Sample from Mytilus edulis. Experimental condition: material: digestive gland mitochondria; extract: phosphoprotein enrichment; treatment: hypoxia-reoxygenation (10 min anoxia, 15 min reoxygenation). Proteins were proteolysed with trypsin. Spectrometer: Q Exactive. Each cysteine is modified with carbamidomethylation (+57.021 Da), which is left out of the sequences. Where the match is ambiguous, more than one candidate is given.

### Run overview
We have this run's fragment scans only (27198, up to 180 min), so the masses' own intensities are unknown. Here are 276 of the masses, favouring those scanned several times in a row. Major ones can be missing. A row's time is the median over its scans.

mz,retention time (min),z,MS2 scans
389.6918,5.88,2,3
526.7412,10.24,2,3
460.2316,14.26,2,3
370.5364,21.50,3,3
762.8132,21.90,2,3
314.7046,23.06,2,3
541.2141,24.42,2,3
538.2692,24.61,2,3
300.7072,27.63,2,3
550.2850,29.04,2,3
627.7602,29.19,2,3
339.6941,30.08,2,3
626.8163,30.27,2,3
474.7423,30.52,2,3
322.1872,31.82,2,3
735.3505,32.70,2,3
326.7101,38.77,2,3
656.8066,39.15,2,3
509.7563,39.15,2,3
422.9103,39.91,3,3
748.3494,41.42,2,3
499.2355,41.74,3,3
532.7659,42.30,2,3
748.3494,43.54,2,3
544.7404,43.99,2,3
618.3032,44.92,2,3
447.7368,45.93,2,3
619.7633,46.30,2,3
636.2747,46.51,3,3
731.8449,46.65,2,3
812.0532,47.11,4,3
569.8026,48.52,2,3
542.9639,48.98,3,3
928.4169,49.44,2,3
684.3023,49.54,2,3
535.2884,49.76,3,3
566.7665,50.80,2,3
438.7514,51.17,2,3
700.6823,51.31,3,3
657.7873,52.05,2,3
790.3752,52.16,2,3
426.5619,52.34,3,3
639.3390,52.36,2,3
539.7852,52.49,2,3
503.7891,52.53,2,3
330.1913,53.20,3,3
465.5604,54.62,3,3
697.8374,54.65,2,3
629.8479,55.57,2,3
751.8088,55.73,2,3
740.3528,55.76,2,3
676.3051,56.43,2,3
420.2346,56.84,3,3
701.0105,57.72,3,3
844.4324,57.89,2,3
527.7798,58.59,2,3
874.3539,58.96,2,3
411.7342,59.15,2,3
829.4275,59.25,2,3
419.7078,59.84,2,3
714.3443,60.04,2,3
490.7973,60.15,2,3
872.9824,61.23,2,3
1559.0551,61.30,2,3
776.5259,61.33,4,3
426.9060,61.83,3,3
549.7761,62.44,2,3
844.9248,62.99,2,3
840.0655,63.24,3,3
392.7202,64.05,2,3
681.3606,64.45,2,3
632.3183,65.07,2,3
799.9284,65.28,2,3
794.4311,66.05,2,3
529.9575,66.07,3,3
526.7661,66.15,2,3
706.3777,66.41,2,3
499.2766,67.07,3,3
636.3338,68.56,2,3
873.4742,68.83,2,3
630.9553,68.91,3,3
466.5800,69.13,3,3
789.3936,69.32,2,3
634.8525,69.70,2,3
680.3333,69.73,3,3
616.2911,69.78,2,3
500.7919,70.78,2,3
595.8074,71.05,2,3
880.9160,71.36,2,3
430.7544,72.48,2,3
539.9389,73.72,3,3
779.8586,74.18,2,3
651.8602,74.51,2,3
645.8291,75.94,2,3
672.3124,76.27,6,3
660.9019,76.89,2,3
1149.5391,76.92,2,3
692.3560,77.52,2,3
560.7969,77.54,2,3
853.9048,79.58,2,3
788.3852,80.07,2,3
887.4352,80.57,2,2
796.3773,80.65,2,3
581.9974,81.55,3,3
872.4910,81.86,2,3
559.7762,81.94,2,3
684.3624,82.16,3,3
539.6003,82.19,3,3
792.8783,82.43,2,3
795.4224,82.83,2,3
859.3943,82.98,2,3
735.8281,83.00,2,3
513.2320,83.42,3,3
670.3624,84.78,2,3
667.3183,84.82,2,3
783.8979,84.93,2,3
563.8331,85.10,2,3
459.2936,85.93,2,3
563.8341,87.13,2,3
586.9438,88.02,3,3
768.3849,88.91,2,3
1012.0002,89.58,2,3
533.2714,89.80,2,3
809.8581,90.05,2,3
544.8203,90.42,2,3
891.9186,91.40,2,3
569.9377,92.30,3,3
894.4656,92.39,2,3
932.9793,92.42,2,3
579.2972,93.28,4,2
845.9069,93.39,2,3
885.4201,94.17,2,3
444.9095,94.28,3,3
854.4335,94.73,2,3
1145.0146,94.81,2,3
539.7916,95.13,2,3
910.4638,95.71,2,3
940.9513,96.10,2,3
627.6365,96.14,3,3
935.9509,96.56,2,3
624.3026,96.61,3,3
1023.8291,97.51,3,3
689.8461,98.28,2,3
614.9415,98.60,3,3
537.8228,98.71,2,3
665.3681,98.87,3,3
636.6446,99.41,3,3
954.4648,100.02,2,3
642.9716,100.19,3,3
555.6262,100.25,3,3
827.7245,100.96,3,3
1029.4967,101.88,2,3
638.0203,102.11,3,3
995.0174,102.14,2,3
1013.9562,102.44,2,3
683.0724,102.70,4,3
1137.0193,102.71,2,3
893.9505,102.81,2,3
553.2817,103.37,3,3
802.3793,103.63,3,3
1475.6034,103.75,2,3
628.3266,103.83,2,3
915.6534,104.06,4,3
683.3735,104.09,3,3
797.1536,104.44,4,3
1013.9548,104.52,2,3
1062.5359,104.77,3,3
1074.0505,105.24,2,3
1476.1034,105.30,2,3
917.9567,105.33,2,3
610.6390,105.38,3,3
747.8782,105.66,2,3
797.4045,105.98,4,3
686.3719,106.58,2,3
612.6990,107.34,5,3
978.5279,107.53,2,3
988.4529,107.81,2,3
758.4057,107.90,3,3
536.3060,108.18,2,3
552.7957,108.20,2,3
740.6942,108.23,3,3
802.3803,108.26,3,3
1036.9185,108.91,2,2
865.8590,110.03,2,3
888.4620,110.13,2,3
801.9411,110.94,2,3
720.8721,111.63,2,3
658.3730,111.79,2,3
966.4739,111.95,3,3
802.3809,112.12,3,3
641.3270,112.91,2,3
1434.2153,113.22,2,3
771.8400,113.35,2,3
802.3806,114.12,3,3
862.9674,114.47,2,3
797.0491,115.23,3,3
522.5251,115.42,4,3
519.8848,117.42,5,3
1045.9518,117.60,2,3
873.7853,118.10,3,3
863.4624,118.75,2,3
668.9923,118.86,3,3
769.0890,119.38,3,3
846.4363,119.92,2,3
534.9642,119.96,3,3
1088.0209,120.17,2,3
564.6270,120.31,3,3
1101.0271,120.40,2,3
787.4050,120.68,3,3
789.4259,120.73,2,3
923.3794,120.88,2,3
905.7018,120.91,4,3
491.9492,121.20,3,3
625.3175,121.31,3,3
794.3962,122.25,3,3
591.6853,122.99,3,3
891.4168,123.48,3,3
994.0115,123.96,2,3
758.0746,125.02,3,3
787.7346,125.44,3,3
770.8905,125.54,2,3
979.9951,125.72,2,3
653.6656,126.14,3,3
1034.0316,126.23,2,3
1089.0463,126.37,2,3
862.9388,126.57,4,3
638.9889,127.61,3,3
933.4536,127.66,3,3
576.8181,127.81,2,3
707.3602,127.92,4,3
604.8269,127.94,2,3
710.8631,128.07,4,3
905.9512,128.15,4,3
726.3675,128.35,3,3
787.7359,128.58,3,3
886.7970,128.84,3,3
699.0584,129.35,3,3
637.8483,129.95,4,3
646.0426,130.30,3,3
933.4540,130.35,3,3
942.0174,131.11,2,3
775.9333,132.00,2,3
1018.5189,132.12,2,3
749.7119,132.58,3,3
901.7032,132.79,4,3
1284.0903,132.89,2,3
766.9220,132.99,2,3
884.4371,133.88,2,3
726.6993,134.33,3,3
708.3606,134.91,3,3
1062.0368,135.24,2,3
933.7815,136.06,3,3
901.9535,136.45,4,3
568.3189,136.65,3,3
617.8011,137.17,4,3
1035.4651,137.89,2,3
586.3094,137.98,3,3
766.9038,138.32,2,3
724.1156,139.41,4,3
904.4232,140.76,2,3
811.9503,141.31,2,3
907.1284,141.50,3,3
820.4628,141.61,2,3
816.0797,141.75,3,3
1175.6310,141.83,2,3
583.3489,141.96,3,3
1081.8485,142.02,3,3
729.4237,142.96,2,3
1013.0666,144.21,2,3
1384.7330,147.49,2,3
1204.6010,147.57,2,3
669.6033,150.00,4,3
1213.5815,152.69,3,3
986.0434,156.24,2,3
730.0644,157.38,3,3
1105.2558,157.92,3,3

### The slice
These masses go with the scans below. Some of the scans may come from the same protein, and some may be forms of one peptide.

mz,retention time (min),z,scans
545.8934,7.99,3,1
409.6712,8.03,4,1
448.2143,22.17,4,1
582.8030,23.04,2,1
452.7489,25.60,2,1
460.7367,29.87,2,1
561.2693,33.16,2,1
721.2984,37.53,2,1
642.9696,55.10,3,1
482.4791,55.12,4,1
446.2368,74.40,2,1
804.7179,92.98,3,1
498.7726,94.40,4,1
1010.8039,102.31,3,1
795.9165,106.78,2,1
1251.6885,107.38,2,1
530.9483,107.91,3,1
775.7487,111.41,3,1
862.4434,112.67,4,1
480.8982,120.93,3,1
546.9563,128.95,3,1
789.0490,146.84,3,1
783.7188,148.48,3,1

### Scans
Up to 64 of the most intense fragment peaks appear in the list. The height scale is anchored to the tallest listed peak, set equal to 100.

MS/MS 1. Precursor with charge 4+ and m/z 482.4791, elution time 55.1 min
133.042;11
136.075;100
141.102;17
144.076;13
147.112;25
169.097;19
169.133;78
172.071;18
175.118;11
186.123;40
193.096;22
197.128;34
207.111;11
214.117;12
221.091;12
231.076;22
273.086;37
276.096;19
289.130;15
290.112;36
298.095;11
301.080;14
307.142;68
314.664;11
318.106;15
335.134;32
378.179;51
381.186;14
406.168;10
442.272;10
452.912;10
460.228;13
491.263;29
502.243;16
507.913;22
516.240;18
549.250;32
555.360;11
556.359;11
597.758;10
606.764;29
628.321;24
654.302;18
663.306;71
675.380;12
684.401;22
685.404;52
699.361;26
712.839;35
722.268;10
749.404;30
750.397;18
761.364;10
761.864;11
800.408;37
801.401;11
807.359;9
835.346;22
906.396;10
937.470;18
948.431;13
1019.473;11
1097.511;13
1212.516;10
Fragment ions: 133.042 is Imm-C(cam), 136.075 is Imm-Y, 141.102 is internal AP-CO, 144.076 is a2, 147.112 is y1, 169.097 is internal AP, 169.133 is internal PV-CO, 172.071 is b2, 193.096 is internal GY-CO, 197.128 is internal PV, 221.091 is internal GY, 289.130 is y2-H2O, 290.112 is y2-NH3, 298.095 is internal CH, 307.142 is y2, 314.664 is y5++, 318.106 is b3-NH3, 335.134 is b3, 378.179 is y3, 406.168 is b4, 460.228 is y8-H2O++, 491.263 is y4, 507.913 is y13+++, 549.250 is y9++, 597.758 is y10-H2O++, 606.764 is y10++, 628.321 is y5, 654.302 is y11-H2O++, 663.306 is y11++, 699.361 is y6, 712.839 is y12++, 761.364 is y13++, 761.864 is y13++ 13C, 800.408 is y7, 937.470 is y8, 1212.516 is y10
Leading candidate: NGYAPVLDCHTAHIACK
Estimated confidence: 99%
Alternative assignments: none in contention
Source protein: Elongation factor 1-alpha (MEDL_59082, A0A8S3UWW0)

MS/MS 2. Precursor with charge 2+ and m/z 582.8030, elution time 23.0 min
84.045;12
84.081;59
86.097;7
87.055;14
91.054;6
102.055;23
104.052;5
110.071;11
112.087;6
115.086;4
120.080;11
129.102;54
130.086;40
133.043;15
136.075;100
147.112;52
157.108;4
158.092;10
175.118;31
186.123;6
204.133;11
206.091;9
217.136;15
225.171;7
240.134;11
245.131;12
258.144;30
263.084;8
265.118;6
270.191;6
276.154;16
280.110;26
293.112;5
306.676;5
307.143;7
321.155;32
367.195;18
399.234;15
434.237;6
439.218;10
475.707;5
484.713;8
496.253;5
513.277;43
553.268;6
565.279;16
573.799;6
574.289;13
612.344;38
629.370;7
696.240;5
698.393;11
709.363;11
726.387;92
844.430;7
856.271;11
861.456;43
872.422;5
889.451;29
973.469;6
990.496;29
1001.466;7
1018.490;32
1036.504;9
Fragment ions: 84.045 is Imm-E-H2O, 84.081 is Imm-K-NH3, 86.097 is Imm-L/I, 87.055 is Imm-N, 102.055 is Imm-E, 112.087 is Imm-R-NH3, 129.102 is y1-H2O, 130.086 is y1-NH3, 136.075 is Imm-Y, 147.112 is y1, 258.144 is y2-H2O, 265.118 is internal YE-CO, 270.191 is b2, 276.154 is y2, 293.112 is internal YE, 306.676 is b5++, 399.234 is b3, 439.218 is y3, 496.253 is b4-NH3, 513.277 is b4, 573.799 is prec-H2O++, 574.289 is prec-NH3++, 612.344 is b5, 698.393 is a6, 709.363 is b6-NH3, 726.387 is b6, 861.456 is a7, 872.422 is b7-NH3, 889.451 is b7, 990.496 is a8, 1001.466 is b8-NH3, 1018.490 is b8
Leading candidate: RLENVNYEK
Estimated confidence: 99%
Alternative assignments: none in contention
Source protein: glutamine--fructose-6-phosphate transaminase (isomerizing) (MEDL_32506, A0A8S3SJS4)

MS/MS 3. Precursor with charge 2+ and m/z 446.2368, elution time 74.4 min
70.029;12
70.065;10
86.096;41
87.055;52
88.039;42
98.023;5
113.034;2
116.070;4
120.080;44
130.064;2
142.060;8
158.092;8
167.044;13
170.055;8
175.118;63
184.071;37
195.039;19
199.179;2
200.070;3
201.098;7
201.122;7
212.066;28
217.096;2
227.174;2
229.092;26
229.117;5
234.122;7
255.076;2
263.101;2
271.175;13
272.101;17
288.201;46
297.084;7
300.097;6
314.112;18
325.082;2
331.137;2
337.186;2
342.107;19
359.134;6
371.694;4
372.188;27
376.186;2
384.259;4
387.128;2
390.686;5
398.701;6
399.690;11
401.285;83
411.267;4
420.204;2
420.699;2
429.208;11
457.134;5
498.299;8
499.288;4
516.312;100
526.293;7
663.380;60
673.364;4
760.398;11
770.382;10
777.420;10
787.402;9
Fragment ions: 86.096 is Imm-L/I, 87.055 is a1, 88.039 is Imm-D, 120.080 is Imm-F, 158.092 is y1-NH3, 175.118 is y1, 199.179 is internal IL-CO, 201.098 is a2, 201.122 is internal DI-CO, 212.066 is b2-NH3, 227.174 is internal IL, 229.092 is b2, 229.117 is internal DI, 263.101 is internal FD, 271.175 is y2-NH3, 288.201 is y2, 359.134 is b3-NH3, 376.186 is internal FDI, 384.259 is y3-NH3, 401.285 is y3, 498.299 is y4-H2O, 499.288 is y4-NH3, 516.312 is y4, 663.380 is y5, 760.398 is y6-NH3, 777.420 is y6
Leading candidate: NNFDILR
Estimated confidence: 99%
Alternative assignments: none in contention
Source protein: Transmembrane protein 143 (MEDL_32206, A0A8S3SL11)

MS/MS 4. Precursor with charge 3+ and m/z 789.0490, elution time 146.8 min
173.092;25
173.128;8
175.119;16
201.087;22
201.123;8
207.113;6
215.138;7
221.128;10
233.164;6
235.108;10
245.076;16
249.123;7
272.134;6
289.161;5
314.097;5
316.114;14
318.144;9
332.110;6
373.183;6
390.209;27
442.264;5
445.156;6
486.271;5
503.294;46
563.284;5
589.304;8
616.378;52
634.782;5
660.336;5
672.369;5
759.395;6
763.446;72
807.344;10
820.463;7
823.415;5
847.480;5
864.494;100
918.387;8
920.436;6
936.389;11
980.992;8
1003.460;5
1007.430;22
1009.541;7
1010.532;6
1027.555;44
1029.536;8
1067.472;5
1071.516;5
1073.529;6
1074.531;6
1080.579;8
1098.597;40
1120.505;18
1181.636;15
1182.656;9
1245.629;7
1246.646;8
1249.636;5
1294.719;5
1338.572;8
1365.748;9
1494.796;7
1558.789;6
Fragment ions: 173.092 is a2, 175.119 is y1, 201.087 is b2, 207.113 is internal SF-CO, 215.138 is internal LT, 221.128 is internal TF-CO, 235.108 is internal SF, 245.076 is internal ED, 249.123 is internal TF, 272.134 is y2-NH3, 289.161 is y2, 314.097 is internal DES-H2O, 316.114 is b3, 332.110 is internal DES, 373.183 is y3-NH3, 390.209 is y3, 442.264 is internal KEAL, 445.156 is b4, 486.271 is y4-NH3, 503.294 is y4, 616.378 is y5, 763.446 is y6, 807.344 is b7, 864.494 is y7, 918.387 is b8-H2O, 936.389 is b8, 1007.430 is b9, 1009.541 is y8-H2O, 1010.532 is y8-NH3, 1027.555 is y8, 1080.579 is y9-H2O, 1098.597 is y9, 1120.505 is b10, 1181.636 is y10-CH4SO, 1245.629 is y10, 1294.719 is y11-CH4SO, 1365.748 is y12-CH4SO, 1494.796 is y13-CH4SO, 1558.789 is y13
Leading candidate: AEDESFKEALM[Oxidation]AYTFLLTNR
Estimated confidence: 99%
Alternative assignments: none in contention
Source protein: Transmembrane protein 143 (MEDL_32206, A0A8S3SL11)

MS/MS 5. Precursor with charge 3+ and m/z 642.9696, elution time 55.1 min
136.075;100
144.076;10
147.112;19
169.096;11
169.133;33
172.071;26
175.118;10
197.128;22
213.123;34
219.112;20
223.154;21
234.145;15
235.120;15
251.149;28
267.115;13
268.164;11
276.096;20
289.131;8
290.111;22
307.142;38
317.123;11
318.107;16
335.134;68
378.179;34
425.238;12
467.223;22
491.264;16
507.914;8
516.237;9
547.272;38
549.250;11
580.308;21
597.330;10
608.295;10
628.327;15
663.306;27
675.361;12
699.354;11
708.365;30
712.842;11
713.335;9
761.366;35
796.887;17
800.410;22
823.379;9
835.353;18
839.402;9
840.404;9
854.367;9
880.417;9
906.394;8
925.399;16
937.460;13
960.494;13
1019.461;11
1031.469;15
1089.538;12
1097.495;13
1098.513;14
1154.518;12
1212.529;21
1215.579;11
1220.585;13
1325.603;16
The same neutral mass as scan 1, in a different charge state and at about the same time. Recurring here: scan 1's y6, y7, y8, y9++, y10, y11++, y12++ and y13++.
Fragment ions: 136.075 is Imm-Y, 144.076 is a2, 147.112 is y1, 169.096 is internal AP, 169.133 is internal PV-CO, 172.071 is b2, 197.128 is internal PV, 223.154 is internal HI-CO, 251.149 is internal HI, 268.164 is internal APV, 289.131 is y2-H2O, 307.142 is y2, 317.123 is b3-H2O, 318.107 is b3-NH3, 335.134 is b3, 378.179 is y3, 425.238 is internal PVLD, 491.264 is y4, 549.250 is y9++, 628.327 is y5, 663.306 is y11++, 699.354 is y6, 712.842 is y12++, 761.366 is y13++, 796.887 is y14++, 800.410 is y7, 937.460 is y8, 1097.495 is y9, 1212.529 is y10, 1325.603 is y11
Leading candidate: NGYAPVLDCHTAHIACK
Estimated confidence: 99%
Alternative assignments: none in contention
Source protein: Elongation factor 1-alpha (MEDL_59082, A0A8S3UWW0)

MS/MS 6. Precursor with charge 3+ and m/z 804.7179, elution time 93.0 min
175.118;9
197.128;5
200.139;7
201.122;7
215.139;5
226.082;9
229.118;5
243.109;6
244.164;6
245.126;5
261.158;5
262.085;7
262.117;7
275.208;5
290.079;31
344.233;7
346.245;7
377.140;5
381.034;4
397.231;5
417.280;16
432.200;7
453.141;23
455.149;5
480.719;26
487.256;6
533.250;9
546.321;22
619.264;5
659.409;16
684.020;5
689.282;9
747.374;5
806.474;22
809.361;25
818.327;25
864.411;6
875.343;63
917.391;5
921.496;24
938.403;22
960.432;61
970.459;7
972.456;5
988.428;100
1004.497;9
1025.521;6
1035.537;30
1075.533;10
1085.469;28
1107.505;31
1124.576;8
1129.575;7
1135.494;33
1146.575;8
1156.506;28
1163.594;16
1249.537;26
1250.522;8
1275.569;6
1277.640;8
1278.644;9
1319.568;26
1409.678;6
Fragment ions: 200.139 is internal AK, 243.109 is internal NQ, 261.158 is internal IF, 262.117 is internal FN, 275.208 is y2, 346.245 is y3, 417.280 is y4, 546.321 is y5, 659.409 is y6, 689.282 is b5, 806.474 is y7, 818.327 is b6, 875.343 is b7, 921.496 is y8, 960.432 is a8, 988.428 is b8, 1035.537 is y9, 1107.505 is a9, 1135.494 is b9, 1146.575 is y10-NH3, 1163.594 is y10, 1249.537 is b10, 1277.640 is y11, 1278.644 is y11 13C
Leading candidate: AWCRDEGIFNQNDFLEAAKK
Estimated confidence: 99%
Alternative assignments: none in contention
Source protein: Glutathione S-transferase kappa (MEDL_56366, A0A8S3UEG8)
Further peaks fit a co-eluting peptide: CEYAFEFETPCR, 2+, precursor 804.83. Ions: 175.118 is y1, 290.079 is b2, 432.200 is y3, 453.141 is b3, 533.250 is y4, 809.361 is y6, 938.403 is y7, 1085.469 is y8, 1156.506 is y9, 1319.568 is y10

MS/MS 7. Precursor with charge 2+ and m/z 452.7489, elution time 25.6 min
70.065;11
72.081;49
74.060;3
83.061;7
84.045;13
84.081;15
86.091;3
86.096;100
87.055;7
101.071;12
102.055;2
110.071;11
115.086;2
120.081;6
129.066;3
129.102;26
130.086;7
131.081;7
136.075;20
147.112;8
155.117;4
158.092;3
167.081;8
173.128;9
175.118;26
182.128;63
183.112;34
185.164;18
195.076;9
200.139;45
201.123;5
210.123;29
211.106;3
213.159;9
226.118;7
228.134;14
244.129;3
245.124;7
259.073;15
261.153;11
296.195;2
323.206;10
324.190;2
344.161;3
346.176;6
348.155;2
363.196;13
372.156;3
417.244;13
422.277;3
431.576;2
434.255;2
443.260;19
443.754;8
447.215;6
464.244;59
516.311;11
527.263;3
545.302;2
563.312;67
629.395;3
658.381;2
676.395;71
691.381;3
Fragment ions: 72.081 is Imm-V, 84.045 is Imm-Q-NH3, 84.081 is Imm-K-NH3, 86.096 is Imm-L/I, 87.055 is Imm-N, 101.071 is a1, 129.102 is y1-H2O, 130.086 is y1-NH3, 147.112 is y1, 244.129 is y2-NH3, 259.073 is b2-NH3, 261.153 is y2, 372.156 is b3-NH3, 417.244 is y4, 516.311 is y5, 527.263 is b5-H2O, 629.395 is y6
Leading candidate: QM[Oxidation]IVGVNK
Estimated confidence: 99%
Alternative assignments: none in contention
Source protein: Elongation factor 1-alpha (MEDL_59082, A0A8S3UWW0)

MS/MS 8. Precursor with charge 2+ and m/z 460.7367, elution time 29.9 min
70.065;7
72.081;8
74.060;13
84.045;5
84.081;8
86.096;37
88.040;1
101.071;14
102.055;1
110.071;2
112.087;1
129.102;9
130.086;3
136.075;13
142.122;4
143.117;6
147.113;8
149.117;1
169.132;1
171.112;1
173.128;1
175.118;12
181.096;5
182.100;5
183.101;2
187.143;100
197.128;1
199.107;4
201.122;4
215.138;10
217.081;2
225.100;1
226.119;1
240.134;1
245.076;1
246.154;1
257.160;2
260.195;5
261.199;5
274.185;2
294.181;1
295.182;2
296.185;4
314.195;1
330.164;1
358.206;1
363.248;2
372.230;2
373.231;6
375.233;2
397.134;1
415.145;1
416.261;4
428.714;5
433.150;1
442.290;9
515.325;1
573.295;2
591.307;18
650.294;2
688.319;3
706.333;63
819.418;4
Fragment ions: 72.081 is Imm-V, 74.060 is a1, 84.045 is Imm-E-H2O, 86.096 is Imm-L/I, 88.040 is Imm-D, 102.055 is Imm-E, 112.087 is Imm-R-NH3, 173.128 is internal TV-CO, 175.118 is y1, 187.143 is a2, 197.128 is b2-H2O, 201.122 is internal TV, 215.138 is b2, 217.081 is internal ES, 245.076 is internal DE, 257.160 is y2-NH3, 274.185 is y2, 330.164 is b3, 358.206 is y3-NH3, 375.233 is y3, 573.295 is y5-H2O, 591.307 is y5, 688.319 is y6-H2O, 706.333 is y6, 819.418 is y7
Leading candidate: TLDESTVR
Estimated confidence: 99%
Alternative assignments: none in contention
Source protein: glutamine--fructose-6-phosphate transaminase (isomerizing) (MEDL_32506, A0A8S3SJS4)

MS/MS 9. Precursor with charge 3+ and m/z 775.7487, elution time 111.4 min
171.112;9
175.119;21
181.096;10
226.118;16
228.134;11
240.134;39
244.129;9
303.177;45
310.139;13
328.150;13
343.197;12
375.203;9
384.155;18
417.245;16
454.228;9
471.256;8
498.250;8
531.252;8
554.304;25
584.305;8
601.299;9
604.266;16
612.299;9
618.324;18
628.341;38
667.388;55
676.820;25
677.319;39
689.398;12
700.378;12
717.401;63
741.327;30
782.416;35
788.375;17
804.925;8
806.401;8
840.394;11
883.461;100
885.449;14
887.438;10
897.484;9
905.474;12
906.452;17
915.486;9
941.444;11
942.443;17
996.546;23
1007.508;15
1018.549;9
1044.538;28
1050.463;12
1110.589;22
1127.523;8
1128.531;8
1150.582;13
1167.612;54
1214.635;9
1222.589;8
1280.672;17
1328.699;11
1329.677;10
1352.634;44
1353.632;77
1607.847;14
Fragment ions: 171.112 is internal LG, 175.119 is y1, 226.118 is b2-H2O, 228.134 is internal VQ, 244.129 is b2, 310.139 is internal PTE-H2O, 328.150 is internal PTE, 343.197 is b3, 375.203 is internal VQF, 417.245 is y3, 454.228 is b4-NH3, 471.256 is b4, 554.304 is y4, 584.305 is y10++, 601.299 is b5-NH3, 612.299 is internal PTELGN, 618.324 is b5, 667.388 is y5, 782.416 is y6, 883.461 is y7, 897.484 is b8-H2O, 915.486 is b8, 996.546 is y8, 1044.538 is b9, 1110.589 is y9, 1150.582 is y10-NH3, 1167.612 is y10, 1214.635 is b11, 1607.847 is y14
Leading candidate: KDVQFVPTELGNITDLHLER with an M+1 precursor
Estimated confidence: 99%
Alternative assignments: none in contention
Source protein: Transmembrane protein 143 (MEDL_32206, A0A8S3SL11)

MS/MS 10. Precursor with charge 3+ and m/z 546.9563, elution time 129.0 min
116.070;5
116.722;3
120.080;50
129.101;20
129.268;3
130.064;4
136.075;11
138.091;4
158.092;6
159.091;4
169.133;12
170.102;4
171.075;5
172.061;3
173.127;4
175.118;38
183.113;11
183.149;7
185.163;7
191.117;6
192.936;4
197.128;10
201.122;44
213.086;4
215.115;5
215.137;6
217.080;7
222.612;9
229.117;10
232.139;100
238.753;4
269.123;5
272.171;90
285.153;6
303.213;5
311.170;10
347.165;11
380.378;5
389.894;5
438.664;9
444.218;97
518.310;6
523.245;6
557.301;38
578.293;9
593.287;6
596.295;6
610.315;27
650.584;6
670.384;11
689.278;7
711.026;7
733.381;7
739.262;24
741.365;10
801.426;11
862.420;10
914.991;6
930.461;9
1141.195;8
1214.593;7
Fragment ions: 158.092 is y1-NH3, 169.133 is internal VP-CO, 175.118 is y1, 197.128 is internal VP, 201.122 is a2, 213.086 is internal PD, 215.115 is y2-NH3, 222.612 is y4++, 229.117 is b2, 232.139 is y2, 285.153 is internal NGL, 311.170 is internal PVN, 347.165 is y3, 444.218 is y4, 557.301 is y5, 578.293 is b6-H2O, 596.295 is b6, 610.315 is internal PVNGLE, 670.384 is y6, 801.426 is y7, 930.461 is y8
Leading candidate: EVPVNGLEMLLPDGR
Estimated confidence: 99%
Alternative assignments: none in contention
Source protein: Transmembrane protein 143 (MEDL_32206, A0A8S3SL11)

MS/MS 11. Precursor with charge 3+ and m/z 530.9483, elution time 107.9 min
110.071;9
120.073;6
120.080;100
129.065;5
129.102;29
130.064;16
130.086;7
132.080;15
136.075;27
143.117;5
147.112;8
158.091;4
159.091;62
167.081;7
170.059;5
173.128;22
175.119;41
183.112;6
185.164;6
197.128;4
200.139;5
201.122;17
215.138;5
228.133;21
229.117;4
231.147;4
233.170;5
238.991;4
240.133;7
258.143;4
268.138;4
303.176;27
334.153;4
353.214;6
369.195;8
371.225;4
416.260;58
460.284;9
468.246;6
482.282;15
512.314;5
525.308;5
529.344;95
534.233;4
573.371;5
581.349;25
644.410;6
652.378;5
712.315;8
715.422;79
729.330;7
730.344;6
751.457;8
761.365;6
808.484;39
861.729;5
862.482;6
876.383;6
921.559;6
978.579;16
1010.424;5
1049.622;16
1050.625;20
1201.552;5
Fragment ions: 120.080 is Imm-F, 158.091 is y1-NH3, 159.091 is Imm-W, 175.119 is y1, 201.122 is internal LD-CO, 229.117 is internal LD, 240.133 is b2-H2O, 258.143 is b2, 303.176 is y2, 334.153 is internal FW, 353.214 is b3-H2O, 371.225 is b3, 416.260 is y3, 468.246 is b4-H2O, 512.314 is y4-NH3, 529.344 is y4, 712.315 is b6-NH3, 715.422 is y5, 729.330 is b6, 862.482 is y6
Leading candidate: EKLDNEFWLLQR
Estimated confidence: 99%
Alternative assignments: none in contention
Source protein: Transmembrane protein 143 (MEDL_32206, A0A8S3SL11)

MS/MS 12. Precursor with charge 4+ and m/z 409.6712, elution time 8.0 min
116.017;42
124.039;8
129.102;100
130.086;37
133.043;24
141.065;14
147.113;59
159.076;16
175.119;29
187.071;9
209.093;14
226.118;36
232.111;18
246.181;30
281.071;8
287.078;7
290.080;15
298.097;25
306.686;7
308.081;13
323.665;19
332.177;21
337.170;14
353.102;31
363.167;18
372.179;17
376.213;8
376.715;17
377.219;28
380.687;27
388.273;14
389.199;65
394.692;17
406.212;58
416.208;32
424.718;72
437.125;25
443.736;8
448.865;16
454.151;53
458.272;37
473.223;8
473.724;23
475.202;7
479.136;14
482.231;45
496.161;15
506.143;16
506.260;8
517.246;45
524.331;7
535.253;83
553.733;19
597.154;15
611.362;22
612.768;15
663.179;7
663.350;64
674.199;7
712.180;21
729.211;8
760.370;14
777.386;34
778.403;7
Fragment ions: 129.102 is y1-H2O, 130.086 is y1-NH3, 133.043 is Imm-C(cam), 147.113 is y1, 159.076 is internal DA-CO, 187.071 is internal DA, 246.181 is y2, 290.080 is internal EC, 298.097 is internal CH, 323.665 is y5-NH3++, 332.177 is y5++, 380.687 is y6-NH3++, 389.199 is y6++, 406.212 is y3, 416.208 is y7-NH3++, 424.718 is y7++, 473.223 is y8-H2O++, 473.724 is y8-NH3++, 482.231 is y8++, 496.161 is b4-NH3, 517.246 is y4-H2O, 535.253 is y4, 553.733 is y9-NH3++, 612.768 is y10++, 663.350 is y5, 760.370 is y6-NH3, 777.386 is y6
Leading candidate: NCHTCDANKECVK
Estimated confidence: 99%
Alternative assignments: none in contention
Source protein: Integrin beta subunit tail domain-containing protein (MEDL_53669, A0A8S3UGM4)

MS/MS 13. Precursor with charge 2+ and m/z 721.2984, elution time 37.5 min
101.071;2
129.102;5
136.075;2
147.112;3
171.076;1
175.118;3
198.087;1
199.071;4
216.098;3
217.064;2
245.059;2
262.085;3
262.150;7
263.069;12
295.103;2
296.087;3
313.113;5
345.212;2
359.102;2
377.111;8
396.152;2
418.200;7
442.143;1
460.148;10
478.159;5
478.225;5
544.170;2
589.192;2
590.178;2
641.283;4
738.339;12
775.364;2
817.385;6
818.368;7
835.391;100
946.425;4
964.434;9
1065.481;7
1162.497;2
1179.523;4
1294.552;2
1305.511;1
Fragment ions: 136.075 is Imm-Y, 175.118 is y1, 198.087 is internal NT-H2O, 199.071 is b2-CH4SO, 216.098 is internal NT, 245.059 is b2-H2O, 262.150 is y2, 263.069 is b2, 313.113 is b3-CH4SO, 359.102 is b3-H2O, 377.111 is b3, 418.200 is y7++, 460.148 is b4-H2O, 478.159 is b4, 478.225 is y4, 589.192 is b5-H2O, 590.178 is b5-NH3, 641.283 is y5, 738.339 is y6, 817.385 is y7-H2O, 818.368 is y7-NH3, 835.391 is y7, 946.425 is y8-H2O, 964.434 is y8, 1065.481 is y9, 1162.497 is y10-NH3, 1179.523 is y10, 1294.552 is y11
Leading candidate: M[Oxidation]DNTEPPYSESR
Estimated confidence: 99%
Alternative assignments: none in contention
Source protein: Elongation factor 1-alpha (MEDL_59082, A0A8S3UWW0)

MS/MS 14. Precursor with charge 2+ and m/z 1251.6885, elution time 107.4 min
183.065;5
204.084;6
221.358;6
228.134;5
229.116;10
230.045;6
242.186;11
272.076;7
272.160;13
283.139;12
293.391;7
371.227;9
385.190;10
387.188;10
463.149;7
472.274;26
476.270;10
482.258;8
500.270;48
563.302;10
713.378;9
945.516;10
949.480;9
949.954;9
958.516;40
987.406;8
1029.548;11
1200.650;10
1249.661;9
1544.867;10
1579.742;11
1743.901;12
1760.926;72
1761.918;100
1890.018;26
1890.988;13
Fragment ions: 229.116 is b2, 272.160 is internal TGI, 283.139 is internal PAN, 385.190 is internal PGMV, 387.188 is b4, 472.274 is a5, 476.270 is y4, 482.258 is b5-H2O, 500.270 is b5, 563.302 is y5, 958.516 is y9, 1029.548 is y10, 1743.901 is y17-NH3, 1760.926 is y17, 1761.918 is y17 13C
Leading candidate: VETGIIKPGMVVTFAPANISTEVK with an M+1 precursor
Estimated confidence: 90%
Alternative assignments: none in contention
Source protein: Elongation factor 1-alpha (MEDL_59082, A0A8S3UWW0)

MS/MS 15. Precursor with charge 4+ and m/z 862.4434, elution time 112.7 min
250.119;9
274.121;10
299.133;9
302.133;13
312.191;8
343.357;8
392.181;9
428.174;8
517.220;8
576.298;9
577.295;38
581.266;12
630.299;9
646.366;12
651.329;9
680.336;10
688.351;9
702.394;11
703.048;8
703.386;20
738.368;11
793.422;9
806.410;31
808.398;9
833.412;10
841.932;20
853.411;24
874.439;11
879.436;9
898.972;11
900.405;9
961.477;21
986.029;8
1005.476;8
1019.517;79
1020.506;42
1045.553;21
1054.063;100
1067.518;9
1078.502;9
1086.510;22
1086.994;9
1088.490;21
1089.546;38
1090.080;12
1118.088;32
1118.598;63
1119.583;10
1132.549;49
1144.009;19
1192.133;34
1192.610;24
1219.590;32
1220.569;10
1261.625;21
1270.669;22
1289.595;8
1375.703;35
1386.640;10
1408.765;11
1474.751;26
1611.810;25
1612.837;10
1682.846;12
Fragment ions: 299.133 is b3-H2O, 302.133 is internal TEA, 312.191 is internal PTI, 428.174 is b4-H2O, 517.220 is b5, 581.266 is y5, 630.299 is b6, 680.336 is y6, 688.351 is y12++, 703.048 is y19+++, 703.386 is y19+++ 13C, 793.422 is y7, 806.410 is y14++, 833.412 is y15-NH3++, 841.932 is y15++, 1019.517 is y9, 1045.553 is y19-NH3++, 1054.063 is y19++, 1118.088 is y21++, 1118.598 is y21++ 13C, 1270.669 is y24++, 1375.703 is y12, 1474.751 is y13, 1611.810 is y14, 1682.846 is y15
Leading candidate: NTTEALNYGTFGAPTIIAHVNNKPELVFGSDR
Estimated confidence: 90%
Alternative assignments: none in contention
Source protein: Glutathione S-transferase kappa (MEDL_56366, A0A8S3UEG8)

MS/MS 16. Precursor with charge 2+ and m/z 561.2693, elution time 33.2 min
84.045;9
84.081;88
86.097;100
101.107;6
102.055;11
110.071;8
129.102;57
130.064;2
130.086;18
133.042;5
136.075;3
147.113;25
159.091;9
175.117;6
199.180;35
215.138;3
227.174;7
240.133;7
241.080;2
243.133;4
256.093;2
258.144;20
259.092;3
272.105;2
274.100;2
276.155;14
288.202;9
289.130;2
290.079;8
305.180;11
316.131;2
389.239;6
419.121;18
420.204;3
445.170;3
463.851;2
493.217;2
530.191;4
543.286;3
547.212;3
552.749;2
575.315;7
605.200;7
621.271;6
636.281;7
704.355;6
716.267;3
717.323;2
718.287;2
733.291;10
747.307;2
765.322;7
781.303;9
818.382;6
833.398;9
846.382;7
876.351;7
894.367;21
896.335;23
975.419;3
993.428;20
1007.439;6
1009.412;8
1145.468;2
Fragment ions: 84.045 is Imm-E-H2O, 84.081 is Imm-K-NH3, 86.097 is Imm-L/I, 101.107 is a1, 102.055 is Imm-E, 129.102 is y1-H2O, 130.086 is y1-NH3, 133.042 is Imm-C(cam), 147.113 is y1, 159.091 is Imm-W, 258.144 is y2-H2O, 272.105 is b2-NH3, 276.155 is y2, 289.130 is b2, 389.239 is y3, 419.121 is internal CEE, 445.170 is internal EEW, 530.191 is b4-NH3, 547.212 is b4, 552.749 is prec-NH3++, 575.315 is y4, 605.200 is internal CEEW, 704.355 is y5, 716.267 is b5-NH3, 733.291 is b5, 818.382 is a6, 833.398 is y6, 846.382 is b6, 975.419 is b7, 993.428 is y7
Leading candidate: KCEEWIEK
Estimated confidence: 99%
Alternative assignments: none in contention
Source protein: Transmembrane protein 143 (MEDL_32206, A0A8S3SL11)

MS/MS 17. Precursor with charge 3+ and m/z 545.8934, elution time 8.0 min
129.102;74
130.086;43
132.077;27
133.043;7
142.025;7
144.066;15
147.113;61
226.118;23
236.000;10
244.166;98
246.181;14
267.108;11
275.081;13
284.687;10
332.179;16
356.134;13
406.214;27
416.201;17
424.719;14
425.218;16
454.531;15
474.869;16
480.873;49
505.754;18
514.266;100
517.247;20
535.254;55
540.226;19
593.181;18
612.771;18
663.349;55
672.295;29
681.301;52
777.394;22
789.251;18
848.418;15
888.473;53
The same neutral mass as scan 12, in a different charge state and at about the same time. Shared peaks include that scan's y2, y3, y4, y5, y5++, y6, y7++ and y10++.
Fragment ions: 129.102 is y1-H2O, 130.086 is y1-NH3, 133.043 is Imm-C(cam), 147.113 is y1, 246.181 is y2, 275.081 is b2, 332.179 is y5++, 406.214 is y3, 416.201 is y7-NH3++, 424.719 is y7++, 517.247 is y4-H2O, 535.254 is y4, 612.771 is y10++, 663.349 is y5, 672.295 is y11-H2O++, 681.301 is y11++, 777.394 is y6
Leading candidate: NCHTCDANKECVK
Estimated confidence: 99%
Alternative assignments: none in contention
Source protein: Integrin beta subunit tail domain-containing protein (MEDL_53669, A0A8S3UGM4)

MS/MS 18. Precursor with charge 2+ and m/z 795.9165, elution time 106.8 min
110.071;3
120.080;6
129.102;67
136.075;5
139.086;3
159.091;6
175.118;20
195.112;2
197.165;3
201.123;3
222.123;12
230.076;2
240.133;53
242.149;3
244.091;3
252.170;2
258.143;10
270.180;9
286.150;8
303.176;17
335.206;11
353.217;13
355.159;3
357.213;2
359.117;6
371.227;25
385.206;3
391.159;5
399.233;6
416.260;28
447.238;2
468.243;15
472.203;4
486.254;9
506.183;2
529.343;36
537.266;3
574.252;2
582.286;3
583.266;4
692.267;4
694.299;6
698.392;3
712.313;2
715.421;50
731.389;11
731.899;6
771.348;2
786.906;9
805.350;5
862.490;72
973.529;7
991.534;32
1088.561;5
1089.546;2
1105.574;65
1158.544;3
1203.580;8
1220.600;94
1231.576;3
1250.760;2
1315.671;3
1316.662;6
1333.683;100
The same neutral mass as scan 11, at another charge. Recurring here: scan 11's b2, b3, y1, y2, y3, y4, y5 and y6.
Fragment ions: 120.080 is Imm-F, 159.091 is Imm-W, 175.118 is y1, 230.076 is internal DN, 240.133 is b2-H2O, 242.149 is internal LQ, 244.091 is internal NE, 258.143 is b2, 286.150 is y2-NH3, 303.176 is y2, 353.217 is b3-H2O, 357.213 is internal KLD, 359.117 is internal DNE, 371.227 is b3, 391.159 is internal NEF, 399.233 is y3-NH3, 416.260 is y3, 447.238 is internal FWL, 468.243 is b4-H2O, 472.203 is internal LDNE, 486.254 is b4, 506.183 is internal DNEF, 529.343 is y4, 582.286 is b5-H2O, 583.266 is b5-NH3, 698.392 is y5-NH3, 712.313 is b6-NH3, 715.421 is y5, 731.389 is y11++, 786.906 is prec-H2O++, 862.490 is y6, 973.529 is y7-H2O, 991.534 is y7, 1105.574 is y8, 1158.544 is b9-NH3, 1203.580 is y9-NH3, 1220.600 is y9, 1315.671 is y10-H2O, 1316.662 is y10-NH3, 1333.683 is y10
Leading candidate: EKLDNEFWLLQR
Estimated confidence: 99%
Alternative assignments: none in contention
Source protein: Transmembrane protein 143 (MEDL_32206, A0A8S3SL11)

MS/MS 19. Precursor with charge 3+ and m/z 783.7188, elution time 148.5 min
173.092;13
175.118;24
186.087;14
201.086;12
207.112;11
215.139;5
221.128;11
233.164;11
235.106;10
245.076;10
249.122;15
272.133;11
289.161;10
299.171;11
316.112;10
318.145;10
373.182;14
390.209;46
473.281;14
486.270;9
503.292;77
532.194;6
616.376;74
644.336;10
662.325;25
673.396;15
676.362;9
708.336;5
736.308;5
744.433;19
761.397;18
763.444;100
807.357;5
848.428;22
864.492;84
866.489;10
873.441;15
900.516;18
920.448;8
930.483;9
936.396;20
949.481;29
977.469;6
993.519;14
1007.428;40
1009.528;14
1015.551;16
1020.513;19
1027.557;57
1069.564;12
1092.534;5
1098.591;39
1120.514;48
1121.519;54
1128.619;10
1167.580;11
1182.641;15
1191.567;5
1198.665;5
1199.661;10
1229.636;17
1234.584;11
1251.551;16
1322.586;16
Relative to scan 4, the neutral mass is about 15.99 Da lighter. Shared peaks include that scan's y2, y3, y4, y5, y6, y7, y8 and y9. Shifted by that mass: scan 4's y10 to 1229.636.
Fragment ions: 173.092 is a2, 175.118 is y1, 201.086 is b2, 207.112 is internal SF-CO, 215.139 is internal LT, 221.128 is internal TF-CO, 235.106 is internal SF, 245.076 is internal ED, 249.122 is internal TF, 272.133 is y2-NH3, 289.161 is y2, 316.112 is b3, 373.182 is y3-NH3, 390.209 is y3, 486.270 is y4-NH3, 503.292 is y4, 616.376 is y5, 763.444 is y6, 807.357 is b7, 864.492 is y7, 936.396 is b8, 1007.428 is b9, 1027.557 is y8, 1098.591 is y9, 1120.514 is b10, 1121.519 is b10 13C, 1229.636 is y10, 1251.551 is b11, 1322.586 is b12
Leading candidate: AEDESFKEALMAYTFLLTNR
Estimated confidence: 99%
Alternative assignments: none in contention
Source protein: Transmembrane protein 143 (MEDL_32206, A0A8S3SL11)

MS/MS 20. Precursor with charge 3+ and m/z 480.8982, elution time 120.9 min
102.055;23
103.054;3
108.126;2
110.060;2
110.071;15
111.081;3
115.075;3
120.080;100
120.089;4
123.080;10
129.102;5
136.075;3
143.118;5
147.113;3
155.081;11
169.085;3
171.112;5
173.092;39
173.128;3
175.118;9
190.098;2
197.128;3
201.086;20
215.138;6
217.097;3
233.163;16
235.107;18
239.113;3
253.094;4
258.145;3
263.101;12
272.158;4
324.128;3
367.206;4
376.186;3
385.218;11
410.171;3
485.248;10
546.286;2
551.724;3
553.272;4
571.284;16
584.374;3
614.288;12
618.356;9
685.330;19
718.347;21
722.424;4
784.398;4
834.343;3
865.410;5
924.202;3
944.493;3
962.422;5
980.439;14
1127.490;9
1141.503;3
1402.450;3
Fragment ions: 102.055 is Imm-E, 110.071 is Imm-H, 120.080 is Imm-F, 129.102 is y1-H2O, 147.113 is y1, 173.092 is a2, 201.086 is b2, 235.107 is internal FD-CO, 239.113 is internal HT, 253.094 is internal DH, 263.101 is internal FD, 324.128 is internal ADH, 367.206 is y3-H2O, 376.186 is internal LFD, 385.218 is y3, 410.171 is internal FDF, 553.272 is y5-H2O, 571.284 is y5, 685.330 is y11++, 718.347 is y6, 865.410 is y7, 962.422 is y8-H2O, 980.439 is y8
Leading candidate: AELFDFFADHTK
Estimated confidence: 99%
Alternative assignments: none in contention
Source protein: Sperm flagellar protein 2 (MEDL_24799, A0A8S3S1H1)

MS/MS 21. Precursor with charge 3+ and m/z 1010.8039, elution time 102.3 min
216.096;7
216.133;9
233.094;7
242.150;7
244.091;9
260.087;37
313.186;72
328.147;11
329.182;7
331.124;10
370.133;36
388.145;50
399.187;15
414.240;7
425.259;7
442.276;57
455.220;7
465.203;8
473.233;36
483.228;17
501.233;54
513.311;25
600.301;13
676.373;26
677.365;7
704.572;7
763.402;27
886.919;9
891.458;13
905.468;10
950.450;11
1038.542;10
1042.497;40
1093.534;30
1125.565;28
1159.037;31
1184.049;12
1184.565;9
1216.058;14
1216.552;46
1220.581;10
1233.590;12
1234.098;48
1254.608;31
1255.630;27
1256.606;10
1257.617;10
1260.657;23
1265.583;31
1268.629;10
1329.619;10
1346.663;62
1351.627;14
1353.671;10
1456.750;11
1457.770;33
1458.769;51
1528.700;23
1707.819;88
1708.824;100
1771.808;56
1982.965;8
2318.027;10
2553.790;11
Fragment ions: 242.150 is internal AGI, 244.091 is internal GDA, 260.087 is b3, 313.186 is internal PSK, 331.124 is b4, 370.133 is b5-H2O, 388.145 is b5, 442.276 is y4, 473.233 is a6, 483.228 is b6-H2O, 501.233 is b6, 513.311 is y5, 600.301 is b7, 676.373 is y6, 905.468 is y8, 950.450 is y16++, 1042.497 is y18++, 1184.049 is y21-CH4SO++, 1216.058 is y21++, 1233.590 is y22-CH4SO++, 1256.606 is y22-H2O++, 1265.583 is y22++, 1268.629 is y11, 1707.819 is y15-CH4SO, 1708.824 is y15-CH4SO 13C, 1771.808 is y15
Leading candidate: SGDAGIVDMTPSKPM[Oxidation]CVESFQTYAPLGR
Estimated confidence: 90%
Alternative assignments: none in contention
Source protein: Elongation factor 1-alpha (MEDL_59082, A0A8S3UWW0)

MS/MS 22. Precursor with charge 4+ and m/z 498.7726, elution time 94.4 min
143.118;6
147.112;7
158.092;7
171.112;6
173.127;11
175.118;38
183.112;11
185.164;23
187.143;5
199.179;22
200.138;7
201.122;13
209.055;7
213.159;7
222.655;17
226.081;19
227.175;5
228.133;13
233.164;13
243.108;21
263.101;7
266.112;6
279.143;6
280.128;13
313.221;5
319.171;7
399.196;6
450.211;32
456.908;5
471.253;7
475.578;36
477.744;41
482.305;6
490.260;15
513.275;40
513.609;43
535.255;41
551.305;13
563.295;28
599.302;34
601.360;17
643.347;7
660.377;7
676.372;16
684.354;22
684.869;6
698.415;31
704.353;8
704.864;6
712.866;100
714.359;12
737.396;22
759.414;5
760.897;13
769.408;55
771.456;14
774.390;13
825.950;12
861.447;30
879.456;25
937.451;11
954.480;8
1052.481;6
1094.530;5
Fragment ions: 143.118 is internal LG-CO, 158.092 is y1-NH3, 171.112 is internal LG, 175.118 is y1, 185.164 is internal VI-CO, 199.179 is internal IL-CO, 200.138 is internal QV-CO, 213.159 is internal VI, 222.655 is y3++, 226.081 is b2-NH3, 227.175 is internal IL, 228.133 is internal QV, 243.108 is b2, 475.578 is y12+++, 477.744 is y7++, 513.275 is y13+++, 513.609 is y13+++ 13C, 535.255 is y8++, 599.302 is y9++, 643.347 is y5-NH3, 660.377 is y5, 684.354 is y11++, 704.353 is y12-NH3++, 712.866 is y12++, 760.897 is y13-NH3++, 769.408 is y13++, 774.390 is y6-NH3, 825.950 is y14++, 937.451 is y7-NH3, 954.480 is y7, 1052.481 is y8-NH3
Leading candidate: NQVILGGIKDYMSEIRR
Estimated confidence: 99%
Alternative assignments: none in contention
Source protein: glutamine--fructose-6-phosphate transaminase (isomerizing) (MEDL_32506, A0A8S3SJS4)

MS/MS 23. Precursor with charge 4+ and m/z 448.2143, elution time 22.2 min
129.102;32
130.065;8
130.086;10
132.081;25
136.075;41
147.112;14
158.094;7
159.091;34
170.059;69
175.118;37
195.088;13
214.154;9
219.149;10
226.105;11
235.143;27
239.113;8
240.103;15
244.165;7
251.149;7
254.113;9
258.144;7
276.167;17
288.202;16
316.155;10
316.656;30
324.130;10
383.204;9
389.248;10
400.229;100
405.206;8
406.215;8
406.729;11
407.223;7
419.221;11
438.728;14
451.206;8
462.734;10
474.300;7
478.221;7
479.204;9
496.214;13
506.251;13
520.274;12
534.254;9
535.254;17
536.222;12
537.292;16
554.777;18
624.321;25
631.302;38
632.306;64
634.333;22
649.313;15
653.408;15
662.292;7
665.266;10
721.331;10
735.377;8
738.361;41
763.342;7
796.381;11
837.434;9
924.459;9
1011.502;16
Fragment ions: 158.094 is y1-NH3, 159.091 is Imm-W, 175.118 is y1, 324.130 is internal HGE, 383.204 is y3-NH3, 400.229 is y3, 419.221 is y7++, 462.734 is y8++, 478.221 is b4-H2O, 506.251 is y9++, 535.254 is y15+++, 537.292 is y4, 554.777 is y10++, 624.321 is y5, 721.331 is y6-NH3, 738.361 is y6, 837.434 is y7, 924.459 is y8, 1011.502 is y9
Leading candidate: WATHGEPSSVNSHPQR
Estimated confidence: 99%
Alternative assignments: none in contention
Source protein: glutamine--fructose-6-phosphate transaminase (isomerizing) (MEDL_32506, A0A8S3SJS4)

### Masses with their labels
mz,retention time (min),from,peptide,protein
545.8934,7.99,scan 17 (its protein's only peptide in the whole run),NCHTCDANKECVK,Integrin beta subunit tail domain-containing protein (A0A8S3UGM4) (rests on one peptide)
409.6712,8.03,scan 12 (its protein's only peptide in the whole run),NCHTCDANKECVK,Integrin beta subunit tail domain-containing protein (A0A8S3UGM4) (rests on one peptide)
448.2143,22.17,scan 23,WATHGEPSSVNSHPQR,glutamine--fructose-6-phosphate transaminase (isomerizing) (A0A8S3SJS4)
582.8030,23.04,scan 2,RLENVNYEK,glutamine--fructose-6-phosphate transaminase (isomerizing) (A0A8S3SJS4)
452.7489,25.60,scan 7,QM[Oxidation]IVGVNK,Elongation factor 1-alpha (A0A8S3UWW0)
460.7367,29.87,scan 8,TLDESTVR,glutamine--fructose-6-phosphate transaminase (isomerizing) (A0A8S3SJS4)
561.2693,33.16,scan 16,KCEEWIEK,Transmembrane protein 143 (A0A8S3SL11)
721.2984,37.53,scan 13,M[Oxidation]DNTEPPYSESR,Elongation factor 1-alpha (A0A8S3UWW0)
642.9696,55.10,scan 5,NGYAPVLDCHTAHIACK,Elongation factor 1-alpha (A0A8S3UWW0)
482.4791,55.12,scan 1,NGYAPVLDCHTAHIACK,Elongation factor 1-alpha (A0A8S3UWW0)
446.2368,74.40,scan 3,NNFDILR,Transmembrane protein 143 (A0A8S3SL11)
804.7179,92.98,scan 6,AWCRDEGIFNQNDFLEAAKK,Glutathione S-transferase kappa (A0A8S3UEG8)
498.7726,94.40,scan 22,NQVILGGIKDYMSEIRR,glutamine--fructose-6-phosphate transaminase (isomerizing) (A0A8S3SJS4)
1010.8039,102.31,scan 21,SGDAGIVDMTPSKPM[Oxidation]CVESFQTYAPLGR,Elongation factor 1-alpha (A0A8S3UWW0)
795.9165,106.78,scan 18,EKLDNEFWLLQR,Transmembrane protein 143 (A0A8S3SL11)
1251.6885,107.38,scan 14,VETGIIKPGMVVTFAPANISTEVK with an M+1 precursor,Elongation factor 1-alpha (A0A8S3UWW0)
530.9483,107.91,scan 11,EKLDNEFWLLQR,Transmembrane protein 143 (A0A8S3SL11)
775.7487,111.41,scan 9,KDVQFVPTELGNITDLHLER with an M+1 precursor,Transmembrane protein 143 (A0A8S3SL11)
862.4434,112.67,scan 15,NTTEALNYGTFGAPTIIAHVNNKPELVFGSDR,Glutathione S-transferase kappa (A0A8S3UEG8)
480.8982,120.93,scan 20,AELFDFFADHTK,Sperm flagellar protein 2 (A0A8S3S1H1)
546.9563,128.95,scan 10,EVPVNGLEMLLPDGR,Transmembrane protein 143 (A0A8S3SL11)
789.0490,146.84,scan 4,AEDESFKEALM[Oxidation]AYTFLLTNR,Transmembrane protein 143 (A0A8S3SL11)
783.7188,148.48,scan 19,AEDESFKEALMAYTFLLTNR,Transmembrane protein 143 (A0A8S3SL11)

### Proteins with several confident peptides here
- Scans 1, 5, 7, 13, 14 and 21: 5 peptides of Elongation factor 1-alpha (MEDL_59082, A0A8S3UWW0). These scans cover residues 147-166, 267-290, 355-371 and 396-423 of its 462 residues.
- Scans 2, 8, 22 and 23: 4 peptides of glutamine--fructose-6-phosphate transaminase (isomerizing) (MEDL_32506, A0A8S3SJS4). These scans cover residues 44-52, 65-80, 283-290 and 335-351 of its 503 residues.
- Scans 3, 4, 9, 10, 11, 16, 18 and 19: 6 peptides of Transmembrane protein 143 (MEDL_32206, A0A8S3SL11). These scans cover residues 150-161, 199-205, 262-276, 366-385 and 392-419 of its 505 residues.
- Scans 6 and 15: 2 peptides of Glutathione S-transferase kappa (MEDL_56366, A0A8S3UEG8). These scans cover residues 134-153 and 180-211 of its 235 residues.